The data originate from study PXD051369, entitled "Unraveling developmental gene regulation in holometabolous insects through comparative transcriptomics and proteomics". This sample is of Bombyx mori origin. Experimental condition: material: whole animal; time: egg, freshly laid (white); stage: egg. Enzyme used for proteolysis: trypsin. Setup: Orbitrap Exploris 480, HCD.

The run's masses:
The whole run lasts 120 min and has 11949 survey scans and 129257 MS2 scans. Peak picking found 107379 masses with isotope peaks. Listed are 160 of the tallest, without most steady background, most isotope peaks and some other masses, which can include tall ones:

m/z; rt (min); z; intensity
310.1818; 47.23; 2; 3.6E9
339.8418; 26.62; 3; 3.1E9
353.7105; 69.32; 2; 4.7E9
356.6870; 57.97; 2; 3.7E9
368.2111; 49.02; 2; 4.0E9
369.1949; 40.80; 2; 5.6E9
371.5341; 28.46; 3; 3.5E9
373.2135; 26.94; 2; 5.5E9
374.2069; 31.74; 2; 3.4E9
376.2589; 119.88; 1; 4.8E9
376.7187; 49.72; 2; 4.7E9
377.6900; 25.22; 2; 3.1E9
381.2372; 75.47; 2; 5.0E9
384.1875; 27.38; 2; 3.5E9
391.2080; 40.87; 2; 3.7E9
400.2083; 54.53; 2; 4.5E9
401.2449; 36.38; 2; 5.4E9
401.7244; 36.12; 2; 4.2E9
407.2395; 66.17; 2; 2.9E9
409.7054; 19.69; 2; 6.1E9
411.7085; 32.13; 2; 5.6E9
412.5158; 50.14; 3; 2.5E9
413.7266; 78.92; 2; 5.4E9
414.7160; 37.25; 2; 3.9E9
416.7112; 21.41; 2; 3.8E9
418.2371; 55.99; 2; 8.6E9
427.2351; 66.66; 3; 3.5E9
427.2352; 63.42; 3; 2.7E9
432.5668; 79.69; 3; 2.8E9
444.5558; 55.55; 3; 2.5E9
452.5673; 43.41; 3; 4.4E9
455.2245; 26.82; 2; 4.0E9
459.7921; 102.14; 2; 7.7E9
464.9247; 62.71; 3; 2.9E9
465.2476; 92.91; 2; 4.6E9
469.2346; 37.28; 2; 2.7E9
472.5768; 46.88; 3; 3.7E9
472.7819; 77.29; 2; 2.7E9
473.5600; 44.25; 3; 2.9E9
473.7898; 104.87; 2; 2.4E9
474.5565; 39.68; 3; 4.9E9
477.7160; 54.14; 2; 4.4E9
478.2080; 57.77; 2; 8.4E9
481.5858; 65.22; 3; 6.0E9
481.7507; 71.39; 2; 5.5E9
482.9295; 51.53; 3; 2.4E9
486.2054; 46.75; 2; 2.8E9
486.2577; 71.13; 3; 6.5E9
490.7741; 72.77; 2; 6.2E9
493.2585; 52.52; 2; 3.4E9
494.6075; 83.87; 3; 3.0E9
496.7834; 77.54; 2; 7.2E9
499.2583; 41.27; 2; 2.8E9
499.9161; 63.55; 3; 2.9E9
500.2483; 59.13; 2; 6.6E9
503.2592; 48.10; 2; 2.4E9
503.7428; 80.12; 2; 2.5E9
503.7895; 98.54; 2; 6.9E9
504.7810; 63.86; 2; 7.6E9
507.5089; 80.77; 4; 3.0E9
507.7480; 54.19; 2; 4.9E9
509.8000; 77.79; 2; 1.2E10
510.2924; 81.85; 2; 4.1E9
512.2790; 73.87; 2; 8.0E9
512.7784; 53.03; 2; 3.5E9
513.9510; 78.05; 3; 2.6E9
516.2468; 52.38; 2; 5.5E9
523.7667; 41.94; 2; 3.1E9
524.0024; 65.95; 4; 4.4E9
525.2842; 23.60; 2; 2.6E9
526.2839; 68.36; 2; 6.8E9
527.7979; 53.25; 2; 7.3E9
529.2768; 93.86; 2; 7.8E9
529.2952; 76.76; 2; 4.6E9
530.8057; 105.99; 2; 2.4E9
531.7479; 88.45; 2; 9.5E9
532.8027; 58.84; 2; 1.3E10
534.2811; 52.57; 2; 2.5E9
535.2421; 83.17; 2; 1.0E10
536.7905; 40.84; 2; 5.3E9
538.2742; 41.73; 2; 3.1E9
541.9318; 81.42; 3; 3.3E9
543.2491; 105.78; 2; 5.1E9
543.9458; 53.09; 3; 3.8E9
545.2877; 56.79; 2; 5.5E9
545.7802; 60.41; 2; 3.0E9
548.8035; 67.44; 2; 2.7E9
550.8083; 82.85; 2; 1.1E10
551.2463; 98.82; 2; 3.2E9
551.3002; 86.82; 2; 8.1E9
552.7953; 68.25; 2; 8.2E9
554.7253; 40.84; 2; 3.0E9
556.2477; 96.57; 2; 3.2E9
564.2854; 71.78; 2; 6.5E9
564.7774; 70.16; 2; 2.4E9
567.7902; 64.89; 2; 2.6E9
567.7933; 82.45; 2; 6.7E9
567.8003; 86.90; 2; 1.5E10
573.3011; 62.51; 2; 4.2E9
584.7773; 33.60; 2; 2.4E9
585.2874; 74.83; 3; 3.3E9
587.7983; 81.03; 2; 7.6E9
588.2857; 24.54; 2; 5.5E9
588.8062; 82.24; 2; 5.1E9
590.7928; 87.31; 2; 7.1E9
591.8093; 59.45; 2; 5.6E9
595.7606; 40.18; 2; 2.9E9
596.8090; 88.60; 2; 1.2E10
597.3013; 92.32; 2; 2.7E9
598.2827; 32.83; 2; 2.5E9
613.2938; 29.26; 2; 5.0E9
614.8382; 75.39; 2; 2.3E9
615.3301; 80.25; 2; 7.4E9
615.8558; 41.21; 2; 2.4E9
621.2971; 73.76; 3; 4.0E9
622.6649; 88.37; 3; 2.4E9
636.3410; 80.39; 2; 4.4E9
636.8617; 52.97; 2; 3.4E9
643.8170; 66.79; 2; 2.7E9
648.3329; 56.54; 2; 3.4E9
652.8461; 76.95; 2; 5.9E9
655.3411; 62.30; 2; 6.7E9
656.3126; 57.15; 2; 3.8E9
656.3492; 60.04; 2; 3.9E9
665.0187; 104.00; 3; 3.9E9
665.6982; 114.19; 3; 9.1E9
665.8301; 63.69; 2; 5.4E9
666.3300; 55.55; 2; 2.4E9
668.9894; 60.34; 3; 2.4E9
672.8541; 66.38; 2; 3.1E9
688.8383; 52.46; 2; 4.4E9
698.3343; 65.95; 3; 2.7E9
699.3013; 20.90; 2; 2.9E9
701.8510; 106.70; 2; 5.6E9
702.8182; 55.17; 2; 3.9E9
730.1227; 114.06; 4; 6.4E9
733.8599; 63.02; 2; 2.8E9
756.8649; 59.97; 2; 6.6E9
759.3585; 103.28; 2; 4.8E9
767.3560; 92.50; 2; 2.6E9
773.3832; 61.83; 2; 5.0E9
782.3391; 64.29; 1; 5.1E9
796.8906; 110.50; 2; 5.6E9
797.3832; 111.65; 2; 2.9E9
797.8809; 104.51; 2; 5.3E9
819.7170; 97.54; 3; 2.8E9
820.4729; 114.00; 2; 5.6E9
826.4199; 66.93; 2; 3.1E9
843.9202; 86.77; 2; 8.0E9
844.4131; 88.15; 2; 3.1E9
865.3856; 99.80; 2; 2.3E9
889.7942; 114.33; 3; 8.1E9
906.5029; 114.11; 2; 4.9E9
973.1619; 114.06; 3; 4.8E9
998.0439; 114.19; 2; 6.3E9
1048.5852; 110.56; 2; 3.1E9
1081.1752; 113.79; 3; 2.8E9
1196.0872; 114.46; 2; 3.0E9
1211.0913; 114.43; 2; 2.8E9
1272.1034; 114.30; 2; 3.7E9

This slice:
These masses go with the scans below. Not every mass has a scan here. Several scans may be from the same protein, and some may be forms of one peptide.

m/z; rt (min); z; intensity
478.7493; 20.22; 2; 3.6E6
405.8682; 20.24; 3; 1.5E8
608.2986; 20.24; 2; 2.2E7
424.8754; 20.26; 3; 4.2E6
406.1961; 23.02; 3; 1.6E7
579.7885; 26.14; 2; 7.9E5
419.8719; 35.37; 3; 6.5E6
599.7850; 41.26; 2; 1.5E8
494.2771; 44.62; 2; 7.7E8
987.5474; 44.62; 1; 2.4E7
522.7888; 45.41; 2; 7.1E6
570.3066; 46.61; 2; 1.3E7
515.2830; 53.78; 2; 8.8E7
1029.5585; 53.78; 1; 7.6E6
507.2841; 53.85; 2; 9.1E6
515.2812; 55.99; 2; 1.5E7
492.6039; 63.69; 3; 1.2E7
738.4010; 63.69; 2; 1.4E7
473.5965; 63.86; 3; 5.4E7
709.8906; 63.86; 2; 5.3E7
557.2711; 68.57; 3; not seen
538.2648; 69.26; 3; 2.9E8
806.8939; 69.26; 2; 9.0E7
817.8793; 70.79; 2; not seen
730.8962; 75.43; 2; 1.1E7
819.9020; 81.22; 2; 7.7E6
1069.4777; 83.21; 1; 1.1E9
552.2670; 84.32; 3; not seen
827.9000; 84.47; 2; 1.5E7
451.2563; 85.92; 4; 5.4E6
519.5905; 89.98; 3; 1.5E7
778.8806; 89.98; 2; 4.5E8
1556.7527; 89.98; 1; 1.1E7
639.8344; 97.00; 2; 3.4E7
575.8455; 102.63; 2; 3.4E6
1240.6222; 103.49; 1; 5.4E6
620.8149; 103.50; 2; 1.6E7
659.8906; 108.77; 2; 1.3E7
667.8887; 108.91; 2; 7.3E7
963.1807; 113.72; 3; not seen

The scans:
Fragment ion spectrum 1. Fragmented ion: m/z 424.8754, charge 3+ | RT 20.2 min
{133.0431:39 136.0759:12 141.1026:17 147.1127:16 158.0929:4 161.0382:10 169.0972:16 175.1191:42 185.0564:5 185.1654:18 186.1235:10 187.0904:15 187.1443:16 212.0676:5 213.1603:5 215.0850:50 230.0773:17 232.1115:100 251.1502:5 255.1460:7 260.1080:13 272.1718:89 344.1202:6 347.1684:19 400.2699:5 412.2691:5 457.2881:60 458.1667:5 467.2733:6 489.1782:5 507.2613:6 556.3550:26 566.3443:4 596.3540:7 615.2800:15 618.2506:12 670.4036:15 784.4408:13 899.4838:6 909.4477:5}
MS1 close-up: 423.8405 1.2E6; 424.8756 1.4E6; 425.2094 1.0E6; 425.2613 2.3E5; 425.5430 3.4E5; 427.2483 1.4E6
Best hit: C(cam)VNDNNVK(cam)PR
Posterior probability: 0.75
Protein: Apolipophorin protein (I, G1UIS8), if the peptide is right
Annotation:
ion	m/z
y1	175.12
y2	272.17
y3	457.29
y4	556.36
y5	670.40
y6	784.44
y7	899.48
y8^2	507.26
b2	260.11
b4	489.18
y1-NH3	158.09
y2-NH3	255.15
a1	133.04
a2	232.11
int. ND	230.08
int. NDN	344.12
int. NDNN	458.17

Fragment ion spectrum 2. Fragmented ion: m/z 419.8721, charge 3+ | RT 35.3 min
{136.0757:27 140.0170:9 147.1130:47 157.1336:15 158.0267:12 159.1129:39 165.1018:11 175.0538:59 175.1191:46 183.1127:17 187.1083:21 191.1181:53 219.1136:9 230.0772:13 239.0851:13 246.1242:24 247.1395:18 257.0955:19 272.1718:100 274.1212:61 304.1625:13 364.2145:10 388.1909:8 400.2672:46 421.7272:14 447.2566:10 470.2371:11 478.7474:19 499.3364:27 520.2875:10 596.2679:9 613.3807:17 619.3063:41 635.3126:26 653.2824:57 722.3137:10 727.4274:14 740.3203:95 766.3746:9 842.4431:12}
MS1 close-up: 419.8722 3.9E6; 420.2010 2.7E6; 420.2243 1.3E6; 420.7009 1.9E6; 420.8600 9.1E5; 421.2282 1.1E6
Best hit: (ac)-C(cam)VNDNNVKPR
Posterior probability: 0.85
Protein: Apolipophorin protein (I, G1UIS8)
Annotation:
ion	m/z
y1	175.12
y2	272.17
y3	400.27
y4	499.34
y5	613.38
y6	727.43
y6^2	364.21
y7	842.44
y7^2	421.73
y8^2	478.75
y8-NH3^2	470.24
a1	175.05
a2	274.12
int. ND	230.08

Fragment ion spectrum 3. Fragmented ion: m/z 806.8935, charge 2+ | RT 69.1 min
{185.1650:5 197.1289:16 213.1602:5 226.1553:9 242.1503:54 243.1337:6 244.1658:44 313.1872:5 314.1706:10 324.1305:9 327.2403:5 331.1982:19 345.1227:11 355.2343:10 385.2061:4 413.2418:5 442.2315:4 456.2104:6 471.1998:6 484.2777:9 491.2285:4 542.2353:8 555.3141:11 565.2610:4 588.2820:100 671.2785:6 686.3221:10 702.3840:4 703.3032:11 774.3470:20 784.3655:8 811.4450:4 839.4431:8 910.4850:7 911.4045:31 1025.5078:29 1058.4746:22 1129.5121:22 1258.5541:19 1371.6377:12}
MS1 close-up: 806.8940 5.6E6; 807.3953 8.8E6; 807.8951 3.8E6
Best hit: AAVLEAFHADPC(cam)SPK
Posterior probability: 0.99
Protein: Apolipophorin protein (I, G1UIS8)
Annotation:
ion	m/z
y2	244.17
y3	331.20
y4	491.23
y5	588.28
y6	703.30
y7	774.35
y8	911.40
y8^2	456.21
y9	1058.47
y10	1129.51
y10^2	565.26
y11	1258.55
y12	1371.64
y12^2	686.32
b3	242.15
b4	355.23
b5	484.28
b6	555.31
b7	702.38
b8	839.44
b9	910.49
b10	1025.51
y2-H2O	226.16
y3-H2O	313.19
y3-NH3	314.17
a4	327.24
a8	811.45
int. VL-CO	185.17
int. VL	213.16
int. LE	243.13
int. HAD	324.13
int. PC(cam)S	345.12
int. AVLE	413.24
int. FHAD	471.20

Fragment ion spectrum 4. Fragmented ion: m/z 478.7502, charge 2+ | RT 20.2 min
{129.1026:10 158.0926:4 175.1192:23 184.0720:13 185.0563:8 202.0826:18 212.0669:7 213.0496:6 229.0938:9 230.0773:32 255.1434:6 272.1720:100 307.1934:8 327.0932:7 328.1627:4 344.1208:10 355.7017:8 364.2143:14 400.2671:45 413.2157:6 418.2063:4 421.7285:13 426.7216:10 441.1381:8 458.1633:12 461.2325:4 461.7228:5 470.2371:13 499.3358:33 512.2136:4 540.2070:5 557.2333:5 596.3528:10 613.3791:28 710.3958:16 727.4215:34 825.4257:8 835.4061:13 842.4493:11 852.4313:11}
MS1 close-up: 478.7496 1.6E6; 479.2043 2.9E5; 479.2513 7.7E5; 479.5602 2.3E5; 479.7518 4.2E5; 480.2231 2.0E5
Relative to scan 2, the neutral mass is about 301.11 Da lighter. The peaks in common include scan 2's y2, y3, y4, y5, y6, y6^2, y7 and y7^2.
Best hit: NDNNVKPR
Posterior probability: 0.99
Protein: Apolipophorin protein (I, G1UIS8)
Annotation:
ion	m/z
y1	175.12
y2	272.17
y3	400.27
y4	499.34
y5	613.38
y5^2	307.19
y6	727.42
y6^2	364.21
y7	842.45
y7^2	421.73
b2	230.08
b3	344.12
b4	458.16
b5	557.23
y1-NH3	158.09
y2-NH3	255.14
y5-NH3	596.35
y6-NH3	710.40
y6-NH3^2	355.70
y7-NH3	825.43
y7-NH3^2	413.22
b2-H2O	212.07
b2-NH3	213.05
b3-NH3	327.09
b4-NH3	441.14
b5-NH3	540.21
a2	202.08
precursor-NH3^2	470.24
int. NN	229.09
int. NNV	328.16

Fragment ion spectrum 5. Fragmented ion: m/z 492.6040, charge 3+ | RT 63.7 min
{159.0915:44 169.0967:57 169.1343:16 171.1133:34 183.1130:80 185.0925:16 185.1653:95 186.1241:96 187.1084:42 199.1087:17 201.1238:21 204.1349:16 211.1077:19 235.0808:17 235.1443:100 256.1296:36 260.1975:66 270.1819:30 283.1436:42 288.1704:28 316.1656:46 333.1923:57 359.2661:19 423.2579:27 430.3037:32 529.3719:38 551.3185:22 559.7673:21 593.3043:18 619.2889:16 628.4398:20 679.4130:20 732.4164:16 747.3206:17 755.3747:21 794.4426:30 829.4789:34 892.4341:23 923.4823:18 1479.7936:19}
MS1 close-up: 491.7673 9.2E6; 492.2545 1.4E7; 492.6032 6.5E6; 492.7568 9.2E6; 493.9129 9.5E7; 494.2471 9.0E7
Best hit: SK(cam)TEEDTVVAVLK
Posterior probability: 0.50
Not ruled out: (cam)-SKTEEDTVVAVLK (confidence 0.05); SKTEED(cam)TVVAVLK (confidence 0.05)
Protein: Apolipophorin protein (I, G1UIS8), if the peptide is right
Annotation (best match):
ion	m/z
y2	260.20
y3	359.27
y4	430.30
y5	529.37
y6	628.44
b6	747.32
b2-NH3	256.13

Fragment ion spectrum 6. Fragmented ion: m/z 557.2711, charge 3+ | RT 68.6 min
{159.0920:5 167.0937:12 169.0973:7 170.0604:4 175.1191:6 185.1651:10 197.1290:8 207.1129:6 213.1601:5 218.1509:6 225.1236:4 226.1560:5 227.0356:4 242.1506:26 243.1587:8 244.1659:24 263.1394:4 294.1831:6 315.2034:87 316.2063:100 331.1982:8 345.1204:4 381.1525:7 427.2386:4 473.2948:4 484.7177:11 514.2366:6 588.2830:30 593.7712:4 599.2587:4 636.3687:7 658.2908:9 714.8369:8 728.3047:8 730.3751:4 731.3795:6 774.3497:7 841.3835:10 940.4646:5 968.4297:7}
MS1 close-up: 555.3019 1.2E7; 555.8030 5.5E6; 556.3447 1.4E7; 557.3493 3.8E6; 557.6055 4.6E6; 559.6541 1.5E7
Compared with scan 3, the neutral mass is about 57.02 Da heavier. The peaks in common include scan 3's b3, y2, y3, y5 and y7. Shifted by that mass, divided by the ion's charge: scan 3's y8 to 968.43, y8^2 to 484.72, y10^2 to 593.77, y12^2 to 714.84.
Best hit: AAVLEAFH(cam)ADPC(cam)SPK
Posterior probability: 0.90
Protein: Apolipophorin protein (I, G1UIS8)
Annotation:
ion	m/z
y2	244.17
y3	331.20
y5	588.28
y7	774.35
y8	968.43
y8^2	484.72
y10^2	593.77
y11^2	658.29
y12^2	714.84
b3	242.15
y2-H2O	226.16
int. H(cam)AD	381.15

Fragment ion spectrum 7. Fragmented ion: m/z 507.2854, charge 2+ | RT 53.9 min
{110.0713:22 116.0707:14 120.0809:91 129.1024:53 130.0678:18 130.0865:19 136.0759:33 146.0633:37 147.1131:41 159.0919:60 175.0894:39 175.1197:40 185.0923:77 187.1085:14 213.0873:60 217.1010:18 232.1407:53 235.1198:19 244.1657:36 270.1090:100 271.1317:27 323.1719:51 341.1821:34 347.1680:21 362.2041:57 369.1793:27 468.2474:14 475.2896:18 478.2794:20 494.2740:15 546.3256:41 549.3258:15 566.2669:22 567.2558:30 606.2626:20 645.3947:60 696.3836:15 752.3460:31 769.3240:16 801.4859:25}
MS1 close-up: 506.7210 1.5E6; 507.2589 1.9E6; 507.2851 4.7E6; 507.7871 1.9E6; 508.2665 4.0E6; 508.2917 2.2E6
Best hit: (+26)-ADGVVAISQK
Posterior probability: 0.85
Protein: Apolipophorin protein (I, G1UIS8)
Annotation:
ion	m/z
y1	147.11
y3	362.20
y4	475.29
y5	546.33
y6	645.39
y8	801.49
b2	213.09
b3	270.11
b4	369.18
b5	468.25
y1-H2O	129.10
y1-NH3	130.09
a2	185.09
a4	341.18

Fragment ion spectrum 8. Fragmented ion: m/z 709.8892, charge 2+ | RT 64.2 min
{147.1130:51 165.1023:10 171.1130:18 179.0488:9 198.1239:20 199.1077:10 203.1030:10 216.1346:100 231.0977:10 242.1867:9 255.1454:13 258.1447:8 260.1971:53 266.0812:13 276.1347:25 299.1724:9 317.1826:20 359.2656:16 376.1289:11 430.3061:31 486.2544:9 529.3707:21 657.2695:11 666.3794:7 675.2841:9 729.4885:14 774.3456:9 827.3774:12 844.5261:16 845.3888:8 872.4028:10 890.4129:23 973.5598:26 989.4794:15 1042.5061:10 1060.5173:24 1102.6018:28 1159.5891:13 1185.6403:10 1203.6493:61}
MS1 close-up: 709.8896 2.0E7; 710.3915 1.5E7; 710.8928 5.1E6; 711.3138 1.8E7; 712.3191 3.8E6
Best hit: SKTEEDTVVAVLK
Posterior probability: 0.99
Protein: Apolipophorin protein (I, G1UIS8)
Annotation:
ion	m/z
y1	147.11
y2	260.20
y3	359.27
y4	430.31
y5	529.37
y7	729.49
y9	973.56
y10	1102.60
y11	1203.65
y12^2	666.38
b2	216.13
b3	317.18
b8	890.41
b9	989.48
b10	1060.52
b11	1159.59
y2-H2O	242.19
y11-H2O	1185.64
b2-H2O	198.12
b2-NH3	199.11
b3-H2O	299.17
b8-H2O	872.40
b10-H2O	1042.51
int. VA	171.11
int. TE-CO	203.10
int. TE	231.10

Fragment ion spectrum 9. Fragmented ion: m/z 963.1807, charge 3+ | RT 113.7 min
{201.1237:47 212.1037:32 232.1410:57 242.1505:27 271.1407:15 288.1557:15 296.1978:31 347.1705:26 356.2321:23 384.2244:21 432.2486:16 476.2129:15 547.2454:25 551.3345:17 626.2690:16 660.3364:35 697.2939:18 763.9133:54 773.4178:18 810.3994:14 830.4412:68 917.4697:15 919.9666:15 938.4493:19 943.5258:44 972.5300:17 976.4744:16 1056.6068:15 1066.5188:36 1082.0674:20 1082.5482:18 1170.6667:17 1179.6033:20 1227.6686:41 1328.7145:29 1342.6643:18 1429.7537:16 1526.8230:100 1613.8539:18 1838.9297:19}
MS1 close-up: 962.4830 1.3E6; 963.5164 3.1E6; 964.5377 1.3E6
Best hit: AAAGLLDLPNLPK(cam)DVYLGAGALAGAYC(cam)R
Posterior probability: 0.35
Protein: Apolipophorin protein (I, G1UIS8), if the peptide is right
Annotation:
ion	m/z
y5	626.27
y7	810.40
y9	938.45
y11	1066.52
y12	1179.60
y13	1342.66
y17	1838.93
y17^2	919.97
y20^2	1082.07
b4	271.14
b5	384.22
y25-H2O^2	1328.71
b14-NH3	1429.75
a5	356.23
int. AGL	242.15
int. PK(cam)DVY	660.34
int. PK(cam)DVYL	773.42

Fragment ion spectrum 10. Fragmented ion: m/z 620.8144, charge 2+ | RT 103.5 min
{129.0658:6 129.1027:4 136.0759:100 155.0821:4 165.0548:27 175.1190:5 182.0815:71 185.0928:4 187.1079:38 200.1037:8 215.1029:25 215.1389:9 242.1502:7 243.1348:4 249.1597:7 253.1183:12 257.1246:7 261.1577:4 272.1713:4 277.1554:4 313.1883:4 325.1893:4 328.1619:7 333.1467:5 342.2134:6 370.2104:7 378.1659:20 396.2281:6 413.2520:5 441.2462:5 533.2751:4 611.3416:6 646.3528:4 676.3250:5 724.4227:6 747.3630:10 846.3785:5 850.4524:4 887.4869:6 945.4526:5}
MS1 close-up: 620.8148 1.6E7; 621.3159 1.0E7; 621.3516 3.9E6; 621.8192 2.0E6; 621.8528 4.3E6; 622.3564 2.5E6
Best hit: DVYLGAGALAGAY
Posterior probability: 0.99
Protein: Apolipophorin protein (I, G1UIS8)
Annotation:
ion	m/z
y1	182.08
y2	253.12
b2	215.10
b3	378.17
b7	676.33
b8	747.36
a2	187.11
int. GA	129.07
int. AGA	200.10
int. LGA	242.15
int. YL-CO	249.16
int. GAGA	257.12
int. YL	277.16
int. AGAL	313.19
imm. Y	136.08

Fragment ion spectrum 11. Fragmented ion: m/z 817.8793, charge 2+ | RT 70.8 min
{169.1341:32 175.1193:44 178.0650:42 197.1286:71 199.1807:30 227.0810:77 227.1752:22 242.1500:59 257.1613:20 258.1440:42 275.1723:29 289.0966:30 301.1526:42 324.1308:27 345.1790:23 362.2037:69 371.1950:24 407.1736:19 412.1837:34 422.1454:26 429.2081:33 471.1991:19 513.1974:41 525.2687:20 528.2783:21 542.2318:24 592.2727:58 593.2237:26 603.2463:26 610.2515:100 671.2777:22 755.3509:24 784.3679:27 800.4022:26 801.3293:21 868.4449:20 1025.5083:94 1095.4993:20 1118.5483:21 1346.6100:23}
Best hit: unknown

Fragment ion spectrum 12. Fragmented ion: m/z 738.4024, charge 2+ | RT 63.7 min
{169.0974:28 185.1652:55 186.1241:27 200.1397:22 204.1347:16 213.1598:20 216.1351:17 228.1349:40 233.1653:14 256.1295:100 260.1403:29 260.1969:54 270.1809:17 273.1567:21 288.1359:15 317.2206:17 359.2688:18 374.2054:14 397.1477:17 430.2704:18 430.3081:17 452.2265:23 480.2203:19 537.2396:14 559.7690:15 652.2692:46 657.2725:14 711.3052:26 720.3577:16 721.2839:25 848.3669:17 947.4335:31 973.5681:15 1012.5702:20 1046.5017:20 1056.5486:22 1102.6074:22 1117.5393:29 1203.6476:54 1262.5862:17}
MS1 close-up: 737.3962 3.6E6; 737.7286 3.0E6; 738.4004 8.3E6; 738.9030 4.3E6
Compared with scan 8, this peptide measures about 57.03 Da heavier. Recurring here: scan 8's y2, y3, y4, y9, y10 and y11. Shifted by that mass: that scan's b2 to 273.16, b3 to 374.21, b8 to 947.43, b9 to 1046.50, b10 to 1117.54.
Best hit: SK(cam)TEEDTVVAVLK
Posterior probability: 0.70
Protein: Apolipophorin protein (I, G1UIS8), if the peptide is right
Annotation:
ion	m/z
y2	260.20
y3	359.27
y4	430.31
y9	973.57
y10	1102.61
y11	1203.65
b2	273.16
b3	374.21
b7	848.37
b8	947.43
b9	1046.50
b10	1117.54
b2-NH3	256.13
int. VL-CO	185.17
int. VL	213.16
int. VVA	270.18

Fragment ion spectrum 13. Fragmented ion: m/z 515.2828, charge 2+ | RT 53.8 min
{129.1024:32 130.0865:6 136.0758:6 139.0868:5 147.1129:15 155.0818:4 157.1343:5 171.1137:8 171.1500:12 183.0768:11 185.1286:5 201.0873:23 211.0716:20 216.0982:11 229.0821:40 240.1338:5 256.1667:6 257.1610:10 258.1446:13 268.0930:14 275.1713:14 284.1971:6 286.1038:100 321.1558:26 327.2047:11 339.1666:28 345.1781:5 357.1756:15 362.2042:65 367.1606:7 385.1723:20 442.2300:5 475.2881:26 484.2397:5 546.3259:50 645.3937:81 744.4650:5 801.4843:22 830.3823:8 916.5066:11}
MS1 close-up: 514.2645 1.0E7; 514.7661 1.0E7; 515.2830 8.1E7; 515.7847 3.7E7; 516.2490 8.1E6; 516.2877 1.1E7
Relative to scan 7, the neutral mass is about 15.99 Da heavier. Recurring here: that scan's y1, y3, y4, y5, y6 and y8. Shifted by that mass: scan 7's b2 to 229.08, b3 to 286.10, b4 to 385.17, b5 to 484.24.
Best hit: (ac)-ADGVVAISQK
Posterior probability: 0.85
Protein: Apolipophorin protein (I, G1UIS8)
Annotation:
ion	m/z
y1	147.11
y2	275.17
y3	362.20
y4	475.29
y5	546.33
y6	645.39
y7	744.47
y8	801.48
y9	916.51
b2	229.08
b3	286.10
b4	385.17
b5	484.24
y1-H2O	129.10
y1-NH3	130.09
y2-H2O	257.16
y2-NH3	258.14
y3-NH3	345.18
b2-H2O	211.07
b3-H2O	268.09
b4-H2O	367.16
a2	201.09
a4	357.18
int. AI-CO	157.13
int. VA	171.11
int. AI	185.13
int. SQ	216.10
int. GVV	256.17
int. VAI	284.20
int. GVVA	327.20

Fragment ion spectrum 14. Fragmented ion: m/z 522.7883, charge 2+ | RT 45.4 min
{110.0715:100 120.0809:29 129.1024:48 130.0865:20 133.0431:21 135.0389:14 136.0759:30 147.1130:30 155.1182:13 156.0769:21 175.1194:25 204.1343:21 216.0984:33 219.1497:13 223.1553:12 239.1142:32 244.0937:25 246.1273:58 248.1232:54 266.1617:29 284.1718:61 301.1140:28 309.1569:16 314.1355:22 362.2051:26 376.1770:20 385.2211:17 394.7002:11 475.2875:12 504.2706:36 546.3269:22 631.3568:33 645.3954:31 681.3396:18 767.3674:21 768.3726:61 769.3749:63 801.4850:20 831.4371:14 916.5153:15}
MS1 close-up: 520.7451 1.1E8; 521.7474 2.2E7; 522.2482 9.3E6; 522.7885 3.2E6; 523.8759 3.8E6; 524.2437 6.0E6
Compared with scan 13, this peptide measures about 15.01 Da heavier. Shared peaks include scan 13's y1, y3, y4, y5, y6, y8 and y9. Moved by the same mass: scan 13's b2 to 244.09, b3 to 301.11.
Best hit: (cam)-ADGVVAISQK
Posterior probability: 0.75
Not ruled out: AD(cam)GVVAISQK (confidence 0.05)
Protein: Apolipophorin protein (I, G1UIS8)
Annotation (best match):
ion	m/z
y1	147.11
y3	362.21
y4	475.29
y5	546.33
y6	645.40
y8	801.49
y9	916.52
b2	244.09
b3	301.11
y1-H2O	129.10
y1-NH3	130.09
a2	216.10

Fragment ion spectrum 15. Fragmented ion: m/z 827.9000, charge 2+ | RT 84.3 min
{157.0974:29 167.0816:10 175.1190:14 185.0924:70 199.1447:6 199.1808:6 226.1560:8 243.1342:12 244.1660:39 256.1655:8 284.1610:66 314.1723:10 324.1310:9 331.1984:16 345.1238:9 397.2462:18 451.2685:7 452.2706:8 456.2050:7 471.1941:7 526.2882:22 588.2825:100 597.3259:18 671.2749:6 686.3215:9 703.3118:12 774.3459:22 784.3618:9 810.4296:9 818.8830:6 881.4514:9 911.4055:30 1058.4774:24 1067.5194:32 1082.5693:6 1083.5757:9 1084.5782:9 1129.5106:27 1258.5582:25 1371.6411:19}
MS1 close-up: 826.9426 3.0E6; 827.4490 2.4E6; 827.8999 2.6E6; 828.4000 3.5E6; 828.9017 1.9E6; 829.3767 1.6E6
Relative to scan 6, this peptide measures about 15.01 Da lighter. The peaks in common include that scan's y2, y3, y5 and y7.
Best hit: (ac)-AAVLEAFHADPC(cam)SPK
Posterior probability: 0.90
Protein: Apolipophorin protein (I, G1UIS8)
Annotation:
ion	m/z
y2	244.17
y3	331.20
y5	588.28
y6	703.31
y7	774.35
y8	911.41
y8^2	456.21
y9	1058.48
y10	1129.51
y11	1258.56
y12	1371.64
y12^2	686.32
b2	185.09
b3	284.16
b4	397.25
b5	526.29
b6	597.33
b8	881.45
b10	1067.52
y2-H2O	226.16
y3-NH3	314.17
b2-H2O	167.08
a2	157.10
a3	256.17
int. LE	243.13
int. HAD	324.13
int. PC(cam)S	345.12

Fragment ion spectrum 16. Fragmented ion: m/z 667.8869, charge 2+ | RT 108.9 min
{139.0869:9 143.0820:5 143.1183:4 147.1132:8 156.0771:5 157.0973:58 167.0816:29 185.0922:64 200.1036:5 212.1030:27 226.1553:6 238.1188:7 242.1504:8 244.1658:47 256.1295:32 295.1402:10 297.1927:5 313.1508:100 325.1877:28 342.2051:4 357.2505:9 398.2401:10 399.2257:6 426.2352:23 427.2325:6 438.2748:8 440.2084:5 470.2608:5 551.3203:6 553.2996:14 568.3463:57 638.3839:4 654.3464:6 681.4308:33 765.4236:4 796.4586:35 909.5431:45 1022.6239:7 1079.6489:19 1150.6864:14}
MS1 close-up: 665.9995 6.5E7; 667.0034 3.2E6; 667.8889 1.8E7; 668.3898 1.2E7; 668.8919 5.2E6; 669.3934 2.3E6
Best hit: (ac)-AAAGLLDLPNLPK
Posterior probability: 0.85
Protein: Apolipophorin protein (I, G1UIS8)
Annotation:
ion	m/z
y1	147.11
y2	244.17
y3	357.25
y5	568.35
y6	681.43
y7	796.46
y8	909.54
y9	1022.62
y10	1079.65
y11	1150.69
b2	185.09
b3	256.13
b4	313.15
b5	426.24
b7	654.35
y2-H2O	226.16
y5-NH3	551.32
b2-H2O	167.08
b3-H2O	238.12
b4-H2O	295.14
a2	157.10
a5	398.24
int. AA	143.08
int. AAG	200.10
int. PN	212.10
int. AGL	242.15
int. LPN	325.19
int. LLD	342.21
int. GLLD	399.23
int. LPNL	438.27

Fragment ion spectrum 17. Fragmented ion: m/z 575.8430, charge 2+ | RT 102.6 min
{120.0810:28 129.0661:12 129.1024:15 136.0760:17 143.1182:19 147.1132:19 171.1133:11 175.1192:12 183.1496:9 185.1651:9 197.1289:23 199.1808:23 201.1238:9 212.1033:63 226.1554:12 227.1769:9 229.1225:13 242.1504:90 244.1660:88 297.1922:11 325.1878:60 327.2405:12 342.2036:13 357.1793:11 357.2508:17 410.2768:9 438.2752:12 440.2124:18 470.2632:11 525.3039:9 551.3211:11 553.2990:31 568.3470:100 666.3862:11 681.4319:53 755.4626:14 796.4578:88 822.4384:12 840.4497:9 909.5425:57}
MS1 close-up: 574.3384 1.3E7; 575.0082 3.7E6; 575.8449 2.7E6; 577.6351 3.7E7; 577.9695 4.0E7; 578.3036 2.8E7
Compared with scan 16, this peptide measures about 184.09 Da lighter. Shared peaks include scan 16's y1, y2, y3, y5, y6, y7 and y8. Shifted by that mass: that scan's b4 to 129.07 (b2 here), b5 to 242.15 (b3 here), b7 to 470.26 (b5 here).
Best hit: AGLLDLPNLPK
Posterior probability: 0.99
Protein: Apolipophorin protein (I, G1UIS8)
Annotation:
ion	m/z
y1	147.11
y2	244.17
y3	357.25
y5	568.35
y6	681.43
y7	796.46
y8	909.54
b2	129.07
b3	242.15
b5	470.26
y1-H2O	129.10
y2-H2O	226.16
y5-NH3	551.32
int. GL-CO	143.12
int. GL	171.11
int. LL-CO	199.18
int. PN	212.10
int. LL	227.18
int. LPN	325.19
int. LLD	342.20
int. LPNL	438.28
int. DLPN	440.21

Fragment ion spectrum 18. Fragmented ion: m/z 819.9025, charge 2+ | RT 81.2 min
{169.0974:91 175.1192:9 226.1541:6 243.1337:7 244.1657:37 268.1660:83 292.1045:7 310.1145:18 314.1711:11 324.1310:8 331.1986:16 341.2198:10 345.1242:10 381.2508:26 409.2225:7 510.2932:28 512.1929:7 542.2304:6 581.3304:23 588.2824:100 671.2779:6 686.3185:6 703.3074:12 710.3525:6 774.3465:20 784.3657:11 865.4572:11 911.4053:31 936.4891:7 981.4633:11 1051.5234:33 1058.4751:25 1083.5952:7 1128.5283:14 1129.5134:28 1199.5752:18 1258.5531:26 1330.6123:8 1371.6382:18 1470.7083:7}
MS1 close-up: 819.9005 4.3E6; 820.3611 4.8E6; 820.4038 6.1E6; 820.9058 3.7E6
Compared with scan 3, the neutral mass is about 26.02 Da heavier. Shared peaks include that scan's y6, y7, y8, y9, y10, y11, y12 and y12^2. Moved by the same mass: scan 3's b3 to 268.17, b4 to 381.25, b5 to 510.29, b6 to 581.33, b8 to 865.46.
Best hit: (+26)-AAVLEAFHADPC(cam)SPK
Posterior probability: 0.90
Protein: Apolipophorin protein (I, G1UIS8)
Annotation:
ion	m/z
y2	244.17
y3	331.20
y5	588.28
y6	703.31
y7	774.35
y8	911.41
y9	1058.48
y10	1129.51
y11	1258.55
y12	1371.64
y12^2	686.32
y13	1470.71
b2	169.10
b3	268.17
b4	381.25
b5	510.29
b6	581.33
b8	865.46
b9	936.49
b10	1051.52
y2-H2O	226.15
y3-NH3	314.17
int. LE	243.13
int. HAD	324.13
int. PC(cam)S	345.12

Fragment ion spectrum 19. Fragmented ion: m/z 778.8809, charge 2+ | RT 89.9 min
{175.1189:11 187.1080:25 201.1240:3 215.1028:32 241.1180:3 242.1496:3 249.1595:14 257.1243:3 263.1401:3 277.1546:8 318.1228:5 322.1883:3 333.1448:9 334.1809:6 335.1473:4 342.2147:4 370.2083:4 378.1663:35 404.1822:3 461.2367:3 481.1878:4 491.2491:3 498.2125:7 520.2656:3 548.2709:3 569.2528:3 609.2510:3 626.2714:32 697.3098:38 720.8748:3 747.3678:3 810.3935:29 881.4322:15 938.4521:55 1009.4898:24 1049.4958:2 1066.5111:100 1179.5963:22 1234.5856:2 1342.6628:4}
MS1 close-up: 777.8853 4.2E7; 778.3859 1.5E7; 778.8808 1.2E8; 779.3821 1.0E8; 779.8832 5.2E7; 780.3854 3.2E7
Compared with scan 10, this peptide measures about 316.13 Da heavier. Shared peaks include that scan's b2, b3 and b8. Moved by the same mass: that scan's y1 to 498.21 (y3 here), y2 to 569.25 (y4 here).
Best hit: DVYLGAGALAGAYC(cam)R
Posterior probability: 0.99
Protein: Apolipophorin protein (I, G1UIS8)
Annotation:
ion	m/z
y1	175.12
y2	335.15
y3	498.21
y4	569.25
y5	626.27
y6	697.31
y7	810.39
y8	881.43
y9	938.45
y10	1009.49
y11	1066.51
y12	1179.60
y13	1342.66
b2	215.10
b3	378.17
b4	491.25
b5	548.27
b8	747.37
y2-NH3	318.12
y3-NH3	481.19
y5-NH3	609.25
a2	187.11
int. LGA	242.15
int. YL-CO	249.16
int. GAGA	257.12
int. VY	263.14
int. YL	277.15

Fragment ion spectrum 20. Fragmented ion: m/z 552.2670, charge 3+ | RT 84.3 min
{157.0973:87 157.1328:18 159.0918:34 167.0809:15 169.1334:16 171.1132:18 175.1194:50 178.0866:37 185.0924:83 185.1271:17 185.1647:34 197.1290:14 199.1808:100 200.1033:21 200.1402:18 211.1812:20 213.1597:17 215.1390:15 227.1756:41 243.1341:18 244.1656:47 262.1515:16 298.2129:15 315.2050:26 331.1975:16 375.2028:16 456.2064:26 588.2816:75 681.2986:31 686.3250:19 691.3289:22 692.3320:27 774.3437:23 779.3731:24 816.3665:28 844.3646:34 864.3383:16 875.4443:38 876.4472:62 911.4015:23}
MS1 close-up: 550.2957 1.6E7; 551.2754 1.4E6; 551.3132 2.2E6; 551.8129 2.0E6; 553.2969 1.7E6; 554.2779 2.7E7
The same neutral mass as scan 15, in a different charge state and at about the same time. The peaks in common include that scan's b2, y2, y3, y5, y7, y8, y8^2 and y12^2.
Best hit: (ac)-AAVLEAFHADPC(cam)SPK
Posterior probability: 0.85
Protein: Apolipophorin protein (I, G1UIS8)
Annotation:
ion	m/z
y2	244.17
y3	331.20
y5	588.28
y7	774.34
y8	911.40
y8^2	456.21
y12^2	686.33
b2	185.09
b2-H2O	167.08
a2	157.10

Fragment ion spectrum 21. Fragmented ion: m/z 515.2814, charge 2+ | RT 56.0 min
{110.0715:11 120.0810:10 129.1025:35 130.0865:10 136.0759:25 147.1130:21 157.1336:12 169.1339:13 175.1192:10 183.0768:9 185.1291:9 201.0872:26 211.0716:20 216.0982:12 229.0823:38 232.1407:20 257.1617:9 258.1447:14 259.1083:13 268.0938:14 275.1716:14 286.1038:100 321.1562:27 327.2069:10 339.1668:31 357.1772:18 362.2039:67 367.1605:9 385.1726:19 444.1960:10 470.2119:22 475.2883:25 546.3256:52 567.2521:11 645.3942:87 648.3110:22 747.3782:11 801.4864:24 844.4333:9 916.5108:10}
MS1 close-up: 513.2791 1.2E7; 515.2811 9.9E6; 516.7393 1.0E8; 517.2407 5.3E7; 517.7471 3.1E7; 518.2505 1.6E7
The same precursor as scan 13, but 2 min later. Shared peaks include that scan's y1, y2, y3, y4, y5, y6, y8 and y9.
Best hit: (ac)-ADGVVAISQK
Posterior probability: 0.85
Protein: Apolipophorin protein (I, G1UIS8)
Annotation:
ion	m/z
y1	147.11
y2	275.17
y3	362.20
y4	475.29
y5	546.33
y6	645.39
y8	801.49
y9	916.51
b2	229.08
b3	286.10
b4	385.17
y1-H2O	129.10
y1-NH3	130.09
y2-H2O	257.16
y2-NH3	258.14
b2-H2O	211.07
b3-H2O	268.09
b4-H2O	367.16
a2	201.09
a4	357.18
int. AI-CO	157.13
int. AI	185.13
int. SQ	216.10

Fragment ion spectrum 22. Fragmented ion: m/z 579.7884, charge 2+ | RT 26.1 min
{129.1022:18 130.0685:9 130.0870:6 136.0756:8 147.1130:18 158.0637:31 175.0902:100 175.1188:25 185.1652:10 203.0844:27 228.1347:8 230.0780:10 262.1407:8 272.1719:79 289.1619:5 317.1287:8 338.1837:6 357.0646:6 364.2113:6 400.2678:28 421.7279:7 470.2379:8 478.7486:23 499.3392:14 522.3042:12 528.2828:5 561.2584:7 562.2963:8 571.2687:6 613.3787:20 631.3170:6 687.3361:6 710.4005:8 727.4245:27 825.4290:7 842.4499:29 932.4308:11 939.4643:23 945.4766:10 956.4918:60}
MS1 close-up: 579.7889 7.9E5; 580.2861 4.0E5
Relative to scan 2, this peptide measures about 99.03 Da lighter. Recurring here: that scan's y3, y4, y5, y6, y6^2, y7, y7^2 and y8^2.
Best hit: CVNDNNVKPR
Posterior probability: 0.99
Protein: Apolipophorin protein (I, G1UIS8)
Annotation:
ion	m/z
y1	175.12
y2	272.17
y3	400.27
y4	499.34
y5	613.38
y6	727.42
y6^2	364.21
y7	842.45
y7^2	421.73
y8	956.49
y8^2	478.75
y9^2	528.28
b2	203.08
b3	317.13
y6-NH3	710.40
y7-NH3	825.43
y8-NH3	939.46
y8-NH3^2	470.24
a2	175.09
precursor-NH3^2	571.27
int. ND	230.08

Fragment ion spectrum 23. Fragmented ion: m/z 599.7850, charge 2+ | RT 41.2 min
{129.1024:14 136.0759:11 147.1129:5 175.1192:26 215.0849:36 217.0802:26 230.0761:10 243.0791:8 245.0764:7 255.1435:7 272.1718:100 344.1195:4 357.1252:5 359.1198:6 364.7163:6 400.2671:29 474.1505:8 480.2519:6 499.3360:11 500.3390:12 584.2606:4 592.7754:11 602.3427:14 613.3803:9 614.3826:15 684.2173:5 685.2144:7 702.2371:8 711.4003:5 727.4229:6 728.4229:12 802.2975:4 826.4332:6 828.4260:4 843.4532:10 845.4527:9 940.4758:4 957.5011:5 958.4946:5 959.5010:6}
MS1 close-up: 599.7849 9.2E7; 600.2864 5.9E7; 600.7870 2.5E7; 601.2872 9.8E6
Against scan 22, the neutral mass is about 39.99 Da heavier. Shared peaks include that scan's y1, y2, y3, y4, y5 and y6. Shifted by that mass: that scan's b2 to 243.08, b3 to 357.13.
Best hit: C(pyrocam)VNDNNVKPR
Posterior probability: 0.75
Protein: Apolipophorin protein (I, G1UIS8), if the peptide is right
Annotation:
ion	m/z
y1	175.12
y2	272.17
y3	400.27
y4	499.34
y5	613.38
y6	727.42
b2	243.08
b3	357.13
y2-NH3	255.14
a2	215.08
int. ND	230.08
int. NDN	344.12

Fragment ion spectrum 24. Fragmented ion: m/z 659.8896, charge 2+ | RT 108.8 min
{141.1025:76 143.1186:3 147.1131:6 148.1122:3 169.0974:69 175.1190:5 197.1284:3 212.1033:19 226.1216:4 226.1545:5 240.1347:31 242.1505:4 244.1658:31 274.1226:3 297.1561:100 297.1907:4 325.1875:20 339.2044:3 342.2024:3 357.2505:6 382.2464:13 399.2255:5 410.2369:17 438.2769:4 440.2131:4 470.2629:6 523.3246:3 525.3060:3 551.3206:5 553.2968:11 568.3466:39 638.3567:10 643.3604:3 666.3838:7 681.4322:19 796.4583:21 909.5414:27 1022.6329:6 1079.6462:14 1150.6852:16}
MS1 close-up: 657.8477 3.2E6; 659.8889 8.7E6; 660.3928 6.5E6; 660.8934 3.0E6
Against scan 16, the neutral mass is about 15.99 Da lighter. The peaks in common include that scan's y3, y5, y6, y7, y8, y9, y10 and y11. Shifted by that mass: that scan's b2 to 169.10, b3 to 240.13, b4 to 297.16, b5 to 410.24, b7 to 638.36.
Best hit: (+26)-AAAGLLDLPNLPK
Posterior probability: 0.90
Protein: Apolipophorin protein (I, G1UIS8)
Annotation:
ion	m/z
y1	147.11
y2	244.17
y3	357.25
y5	568.35
y6	681.43
y7	796.46
y8	909.54
y9	1022.63
y10	1079.65
y11	1150.69
b2	169.10
b3	240.13
b4	297.16
b5	410.24
b6	523.32
b7	638.36
y2-H2O	226.15
y5-NH3	551.32
a2	141.10
a5	382.25
int. PN	212.10
int. AGL	242.15
int. LPN	325.19
int. LLD	342.20
int. GLLD	399.23
int. DLPN	440.21

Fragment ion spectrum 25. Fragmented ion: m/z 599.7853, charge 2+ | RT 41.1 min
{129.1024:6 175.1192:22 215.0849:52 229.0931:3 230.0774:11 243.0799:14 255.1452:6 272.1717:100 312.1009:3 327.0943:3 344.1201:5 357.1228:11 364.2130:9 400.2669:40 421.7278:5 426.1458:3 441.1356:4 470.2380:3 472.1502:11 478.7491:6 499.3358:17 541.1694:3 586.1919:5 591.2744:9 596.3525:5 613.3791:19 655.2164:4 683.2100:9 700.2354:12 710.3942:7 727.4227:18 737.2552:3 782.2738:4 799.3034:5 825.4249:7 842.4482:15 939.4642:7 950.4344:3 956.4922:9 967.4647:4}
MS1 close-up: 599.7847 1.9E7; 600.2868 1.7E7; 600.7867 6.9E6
Relative to scan 22, this peptide measures about 39.99 Da heavier. Shared peaks include that scan's y4, y5, y6, y6^2, y7, y7^2, y8 and y8^2. Moved by the same mass: scan 22's b2 to 243.08, b3 to 357.12.
Best hit: C(pyrocam)VNDNNVKPR
Posterior probability: 0.75
Protein: Apolipophorin protein (I, G1UIS8), if the peptide is right
Annotation:
ion	m/z
y1	175.12
y2	272.17
y3	400.27
y4	499.34
y5	613.38
y6	727.42
y6^2	364.21
y7	842.45
y7^2	421.73
y8	956.49
y8^2	478.75
b2	243.08
b3	357.12
b4	472.15
b5	586.19
b6	700.24
b7	799.30
y2-NH3	255.15
y5-NH3	596.35
y6-NH3	710.39
y7-NH3	825.42
y8-NH3	939.46
y8-NH3^2	470.24
b6-NH3	683.21
b7-NH3	782.27
a2	215.08
precursor-NH3^2	591.27
int. NN	229.09
int. ND	230.08
int. NDN	344.12

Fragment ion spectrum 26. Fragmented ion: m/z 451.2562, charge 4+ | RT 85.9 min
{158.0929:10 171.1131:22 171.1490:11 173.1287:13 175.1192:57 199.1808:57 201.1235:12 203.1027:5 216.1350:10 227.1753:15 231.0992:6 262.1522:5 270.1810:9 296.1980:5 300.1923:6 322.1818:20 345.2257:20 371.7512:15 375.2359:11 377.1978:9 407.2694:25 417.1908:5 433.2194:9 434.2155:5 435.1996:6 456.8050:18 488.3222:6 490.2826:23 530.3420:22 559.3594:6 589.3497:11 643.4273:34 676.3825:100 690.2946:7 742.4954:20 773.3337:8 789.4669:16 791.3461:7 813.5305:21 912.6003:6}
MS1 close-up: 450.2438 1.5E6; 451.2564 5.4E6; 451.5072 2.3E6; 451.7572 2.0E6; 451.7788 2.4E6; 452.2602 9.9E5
Against scan 8, this peptide measures about 383.23 Da heavier. Shared peaks include scan 8's b2. Shifted by that mass: scan 8's y1 to 530.34 (y4 here), y2 to 643.43 (y5 here), y3 to 742.50 (y6 here), y4 to 813.53 (y7 here), y5 to 912.60 (y8 here).
Best hit: SKTEEDTVVAVLK(cam)GIR
Posterior probability: 0.75
Protein: Apolipophorin protein (I, G1UIS8), if the peptide is right
Annotation:
ion	m/z
y1	175.12
y3	345.23
y4	530.34
y5	643.43
y6	742.50
y6^2	371.75
y7	813.53
y7^2	407.27
y8	912.60
y8^2	456.81
b2	216.14
b6	690.29
b7	791.35
y1-NH3	158.09
b7-H2O	773.33
int. VA	171.11
int. TV-CO	173.13
int. TV	201.12
int. TE-CO	203.10
int. TE	231.10
int. VVA	270.18
int. TVV	300.19

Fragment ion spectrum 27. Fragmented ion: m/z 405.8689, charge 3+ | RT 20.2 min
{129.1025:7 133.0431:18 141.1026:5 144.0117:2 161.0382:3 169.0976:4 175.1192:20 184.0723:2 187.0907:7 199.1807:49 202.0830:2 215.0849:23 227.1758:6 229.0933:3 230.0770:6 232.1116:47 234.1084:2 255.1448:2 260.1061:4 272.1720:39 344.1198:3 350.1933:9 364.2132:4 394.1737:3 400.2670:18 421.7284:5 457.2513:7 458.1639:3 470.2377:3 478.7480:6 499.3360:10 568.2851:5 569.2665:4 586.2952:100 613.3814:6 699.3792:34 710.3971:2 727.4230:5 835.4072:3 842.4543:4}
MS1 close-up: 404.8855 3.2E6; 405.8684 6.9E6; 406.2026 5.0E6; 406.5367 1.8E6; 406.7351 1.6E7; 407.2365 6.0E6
Relative to scan 22, the neutral mass is about 57.02 Da heavier. Shared peaks include that scan's y3, y4, y5, y6, y6^2, y7, y7^2 and y8^2. Shifted by that mass: scan 22's b2 to 260.11.
Best hit: C(cam)VNDNNVKPR
Posterior probability: 0.99
Protein: Apolipophorin protein (I, G1UIS8)
Annotation:
ion	m/z
y1	175.12
y2	272.17
y3	400.27
y4	499.34
y5	613.38
y6	727.42
y6^2	364.21
y7	842.45
y7^2	421.73
y8^2	478.75
b2	260.11
y2-NH3	255.14
y6-NH3	710.40
y8-NH3^2	470.24
a1	133.04
a2	232.11
int. NDN	344.12
int. NDNN	458.16

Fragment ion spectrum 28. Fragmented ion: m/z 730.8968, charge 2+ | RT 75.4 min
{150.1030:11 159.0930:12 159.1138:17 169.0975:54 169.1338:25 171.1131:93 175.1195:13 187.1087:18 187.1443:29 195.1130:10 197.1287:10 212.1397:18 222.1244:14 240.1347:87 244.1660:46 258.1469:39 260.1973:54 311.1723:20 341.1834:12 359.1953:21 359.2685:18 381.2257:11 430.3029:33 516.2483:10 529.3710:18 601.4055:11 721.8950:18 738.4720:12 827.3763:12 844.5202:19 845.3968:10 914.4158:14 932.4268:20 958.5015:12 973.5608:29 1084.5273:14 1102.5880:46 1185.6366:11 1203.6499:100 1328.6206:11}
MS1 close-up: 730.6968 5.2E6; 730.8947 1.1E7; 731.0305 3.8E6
Compared with scan 8, the neutral mass is about 42.02 Da heavier. Recurring here: scan 8's y2, y3, y4, y5, y9, y10 and y11. Moved by the same mass: scan 8's b2 to 258.15, b3 to 359.20, b8 to 932.43.
Best hit: (ac)-SKTEEDTVVAVLK
Posterior probability: 0.80
Not ruled out: SK(ac)TEEDTVVAVLK (confidence 0.05)
Protein: Apolipophorin protein (I, G1UIS8)
Annotation (best match):
ion	m/z
y2	260.20
y3	359.27
y4	430.30
y5	529.37
y8	844.52
y9	973.56
y10	1102.59
y11	1203.65
b2	258.15
b3	359.20
b8	932.43
b9^2	516.25
y11-H2O	1185.64
b2-H2O	240.13
b3-H2O	341.18
b8-H2O	914.42
b10-H2O	1084.53
precursor-H2O^2	721.90
int. VA	171.11

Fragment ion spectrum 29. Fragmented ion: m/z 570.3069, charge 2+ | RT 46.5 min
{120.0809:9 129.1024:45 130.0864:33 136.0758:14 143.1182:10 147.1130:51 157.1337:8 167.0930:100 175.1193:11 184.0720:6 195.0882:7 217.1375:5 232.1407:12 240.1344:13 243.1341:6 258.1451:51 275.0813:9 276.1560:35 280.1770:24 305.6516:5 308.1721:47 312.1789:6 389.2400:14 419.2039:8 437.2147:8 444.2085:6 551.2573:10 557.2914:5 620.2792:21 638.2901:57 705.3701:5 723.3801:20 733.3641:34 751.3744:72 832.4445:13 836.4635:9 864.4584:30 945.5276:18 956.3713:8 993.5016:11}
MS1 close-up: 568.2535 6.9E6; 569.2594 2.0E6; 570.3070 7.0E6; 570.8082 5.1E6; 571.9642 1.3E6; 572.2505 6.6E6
Best hit: H(cam)LENSLIEK
Posterior probability: 0.60
Not ruled out: (cam)-HLENSLIEK (confidence 0.30)
Protein: Apolipophorin protein (I, G1UIS8)
Annotation (best match):
ion	m/z
y1	147.11
y2	276.16
y3	389.24
y7	832.44
y8	945.53
b2	308.17
b3	437.21
b4	551.26
b5	638.29
b6	751.37
b7	864.46
b8	993.50
y1-H2O	129.10
y1-NH3	130.09
y2-H2O	258.15
b3-H2O	419.20
b5-H2O	620.28
b6-H2O	733.36
a1	167.09
a2	280.18
a6	723.38
a7	836.46
int. LE	243.13
int. LENS	444.21

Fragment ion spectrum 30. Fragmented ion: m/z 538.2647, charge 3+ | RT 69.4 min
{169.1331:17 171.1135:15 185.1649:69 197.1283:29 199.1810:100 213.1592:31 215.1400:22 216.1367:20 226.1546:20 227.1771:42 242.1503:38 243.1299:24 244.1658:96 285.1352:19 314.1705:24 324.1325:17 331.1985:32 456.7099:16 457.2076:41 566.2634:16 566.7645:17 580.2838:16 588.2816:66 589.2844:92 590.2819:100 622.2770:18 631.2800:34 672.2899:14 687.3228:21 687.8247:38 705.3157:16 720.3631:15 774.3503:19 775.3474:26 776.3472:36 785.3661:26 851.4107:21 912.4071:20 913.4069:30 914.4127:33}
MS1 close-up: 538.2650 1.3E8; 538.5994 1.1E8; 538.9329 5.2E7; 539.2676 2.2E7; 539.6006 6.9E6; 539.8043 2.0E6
Same neutral mass as scan 3, in a different charge state and at about the same time. Recurring here: scan 3's b3, y2, y3, y5 and y7.
Best hit: AAVLEAFHADPC(cam)SPK
Posterior probability: 0.90
Protein: Apolipophorin protein (I, G1UIS8)
Annotation:
ion	m/z
y2	244.17
y3	331.20
y5	588.28
y7	774.35
b3	242.15
y2-H2O	226.15
y3-NH3	314.17
int. HAD	324.13

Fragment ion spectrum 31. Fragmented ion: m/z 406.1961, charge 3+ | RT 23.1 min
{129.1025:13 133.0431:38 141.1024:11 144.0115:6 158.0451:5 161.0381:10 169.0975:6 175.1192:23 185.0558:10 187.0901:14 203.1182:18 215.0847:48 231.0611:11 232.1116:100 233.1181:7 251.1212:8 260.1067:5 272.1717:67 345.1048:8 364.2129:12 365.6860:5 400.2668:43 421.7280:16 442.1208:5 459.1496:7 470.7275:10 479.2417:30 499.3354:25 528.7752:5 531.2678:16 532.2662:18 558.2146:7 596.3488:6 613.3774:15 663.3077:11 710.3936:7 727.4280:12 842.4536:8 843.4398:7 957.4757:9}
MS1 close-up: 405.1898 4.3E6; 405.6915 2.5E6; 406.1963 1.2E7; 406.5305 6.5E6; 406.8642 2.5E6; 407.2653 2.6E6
Against scan 27, this peptide measures about 0.98 Da heavier. Shared peaks include scan 27's y2, y3, y4, y5, y6, y6^2, y7 and y7^2. Shifted by that mass, divided by the ion's charge: scan 27's y8^2 to 479.24.
Best hit: C(cam)VN(deam)DNNVKPR
Posterior probability: 0.99
Protein: Apolipophorin protein (I, G1UIS8)
Annotation:
ion	m/z
y1	175.12
y2	272.17
y3	400.27
y4	499.34
y5	613.38
y6	727.43
y6^2	364.21
y7	842.45
y7^2	421.73
y8	957.48
y8^2	479.24
y9^2	528.78
b2	260.11
y5-NH3	596.35
y6-NH3	710.39
y8-NH3^2	470.73
a1	133.04
a2	232.11
int. N(deam)D	231.06
int. N(deam)DN	345.10
int. N(deam)DNN	459.15

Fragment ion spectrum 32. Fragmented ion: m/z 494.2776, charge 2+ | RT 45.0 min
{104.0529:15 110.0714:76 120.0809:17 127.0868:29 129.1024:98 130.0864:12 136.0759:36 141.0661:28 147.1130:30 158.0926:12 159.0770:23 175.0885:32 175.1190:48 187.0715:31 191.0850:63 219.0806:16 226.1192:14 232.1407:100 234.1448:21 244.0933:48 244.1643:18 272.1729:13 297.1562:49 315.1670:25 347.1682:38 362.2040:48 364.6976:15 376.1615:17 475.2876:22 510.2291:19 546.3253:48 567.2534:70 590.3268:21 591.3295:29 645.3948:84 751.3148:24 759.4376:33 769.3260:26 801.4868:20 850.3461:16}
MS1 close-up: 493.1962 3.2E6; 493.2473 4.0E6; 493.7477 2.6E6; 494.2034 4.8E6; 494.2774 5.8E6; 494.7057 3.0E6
Against scan 7, the neutral mass is about 26.02 Da lighter. Recurring here: scan 7's y1, y3, y4, y5, y6 and y8. Moved by the same mass: scan 7's b2 to 187.07, b3 to 244.09.
Best hit: ADGVVAISQK
Posterior probability: 0.99
Protein: Apolipophorin protein (I, G1UIS8)
Annotation:
ion	m/z
y1	147.11
y3	362.20
y4	475.29
y5	546.33
y6	645.39
y8	801.49
b2	187.07
b3	244.09
y1-H2O	129.10
y1-NH3	130.09
a2	159.08

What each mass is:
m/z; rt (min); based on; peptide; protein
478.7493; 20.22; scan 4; NDNNVKPR; I
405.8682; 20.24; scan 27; C(cam)VNDNNVKPR; I
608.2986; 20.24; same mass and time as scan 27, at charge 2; C(cam)VNDNNVKPR; I
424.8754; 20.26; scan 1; C(cam)VNDNNVK(cam)PR (uncertain); I, if the peptide is right
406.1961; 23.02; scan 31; C(cam)VN(deam)DNNVKPR; I
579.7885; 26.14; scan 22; CVNDNNVKPR; I
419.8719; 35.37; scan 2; (ac)-C(cam)VNDNNVKPR; I
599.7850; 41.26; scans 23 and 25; C(pyrocam)VNDNNVKPR (uncertain); I, if the peptide is right
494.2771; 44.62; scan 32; ADGVVAISQK; I
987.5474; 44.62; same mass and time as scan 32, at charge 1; ADGVVAISQK; I
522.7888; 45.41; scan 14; (cam)-ADGVVAISQK (site uncertain); I
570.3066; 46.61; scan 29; H(cam)LENSLIEK (site uncertain); I
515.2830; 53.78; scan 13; (ac)-ADGVVAISQK; I
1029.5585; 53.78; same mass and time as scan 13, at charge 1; (ac)-ADGVVAISQK; I
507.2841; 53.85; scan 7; (+26)-ADGVVAISQK; I
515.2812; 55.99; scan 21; (ac)-ADGVVAISQK; I
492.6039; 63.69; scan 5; SK(cam)TEEDTVVAVLK (uncertain); I, if the peptide is right
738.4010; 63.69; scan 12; SK(cam)TEEDTVVAVLK (uncertain); I, if the peptide is right
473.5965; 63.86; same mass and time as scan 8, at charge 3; SKTEEDTVVAVLK; I
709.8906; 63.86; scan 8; SKTEEDTVVAVLK; I
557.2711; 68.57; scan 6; AAVLEAFH(cam)ADPC(cam)SPK; I
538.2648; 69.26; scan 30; AAVLEAFHADPC(cam)SPK; I
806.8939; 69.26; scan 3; AAVLEAFHADPC(cam)SPK; I
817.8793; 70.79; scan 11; unassigned; -
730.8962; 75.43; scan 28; (ac)-SKTEEDTVVAVLK (site uncertain); I
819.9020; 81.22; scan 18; (+26)-AAVLEAFHADPC(cam)SPK; I
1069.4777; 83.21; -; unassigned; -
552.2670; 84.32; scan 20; (ac)-AAVLEAFHADPC(cam)SPK; I
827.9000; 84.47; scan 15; (ac)-AAVLEAFHADPC(cam)SPK; I
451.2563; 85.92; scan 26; SKTEEDTVVAVLK(cam)GIR (uncertain); I, if the peptide is right
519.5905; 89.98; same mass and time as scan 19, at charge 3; DVYLGAGALAGAYC(cam)R; I
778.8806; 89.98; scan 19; DVYLGAGALAGAYC(cam)R; I
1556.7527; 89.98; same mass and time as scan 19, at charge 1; DVYLGAGALAGAYC(cam)R; I
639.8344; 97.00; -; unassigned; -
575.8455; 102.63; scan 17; AGLLDLPNLPK; I
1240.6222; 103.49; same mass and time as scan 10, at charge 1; DVYLGAGALAGAY; I
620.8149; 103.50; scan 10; DVYLGAGALAGAY; I
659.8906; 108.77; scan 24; (+26)-AAAGLLDLPNLPK; I
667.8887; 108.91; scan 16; (ac)-AAAGLLDLPNLPK; I
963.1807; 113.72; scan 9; AAAGLLDLPNLPK(cam)DVYLGAGALAGAYC(cam)R (only a guess); I, if the peptide is right

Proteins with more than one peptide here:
- Scans 2, 3, 4, 6, 7, 8, 10, 13, 14, 15, 16, 17, 18, 19, 20, 21, 22, 24, 27, 28, 29, 30, 31 and 32: 10 peptides of Apolipophorin protein (I, G1UIS8). These scans cover residues 399-426, 435-444, 455-467, 474-482, 486-495 and 498-512 of its 3317 residues. Scans 1, 5, 9, 12, 23, 25 and 26 may belong here too.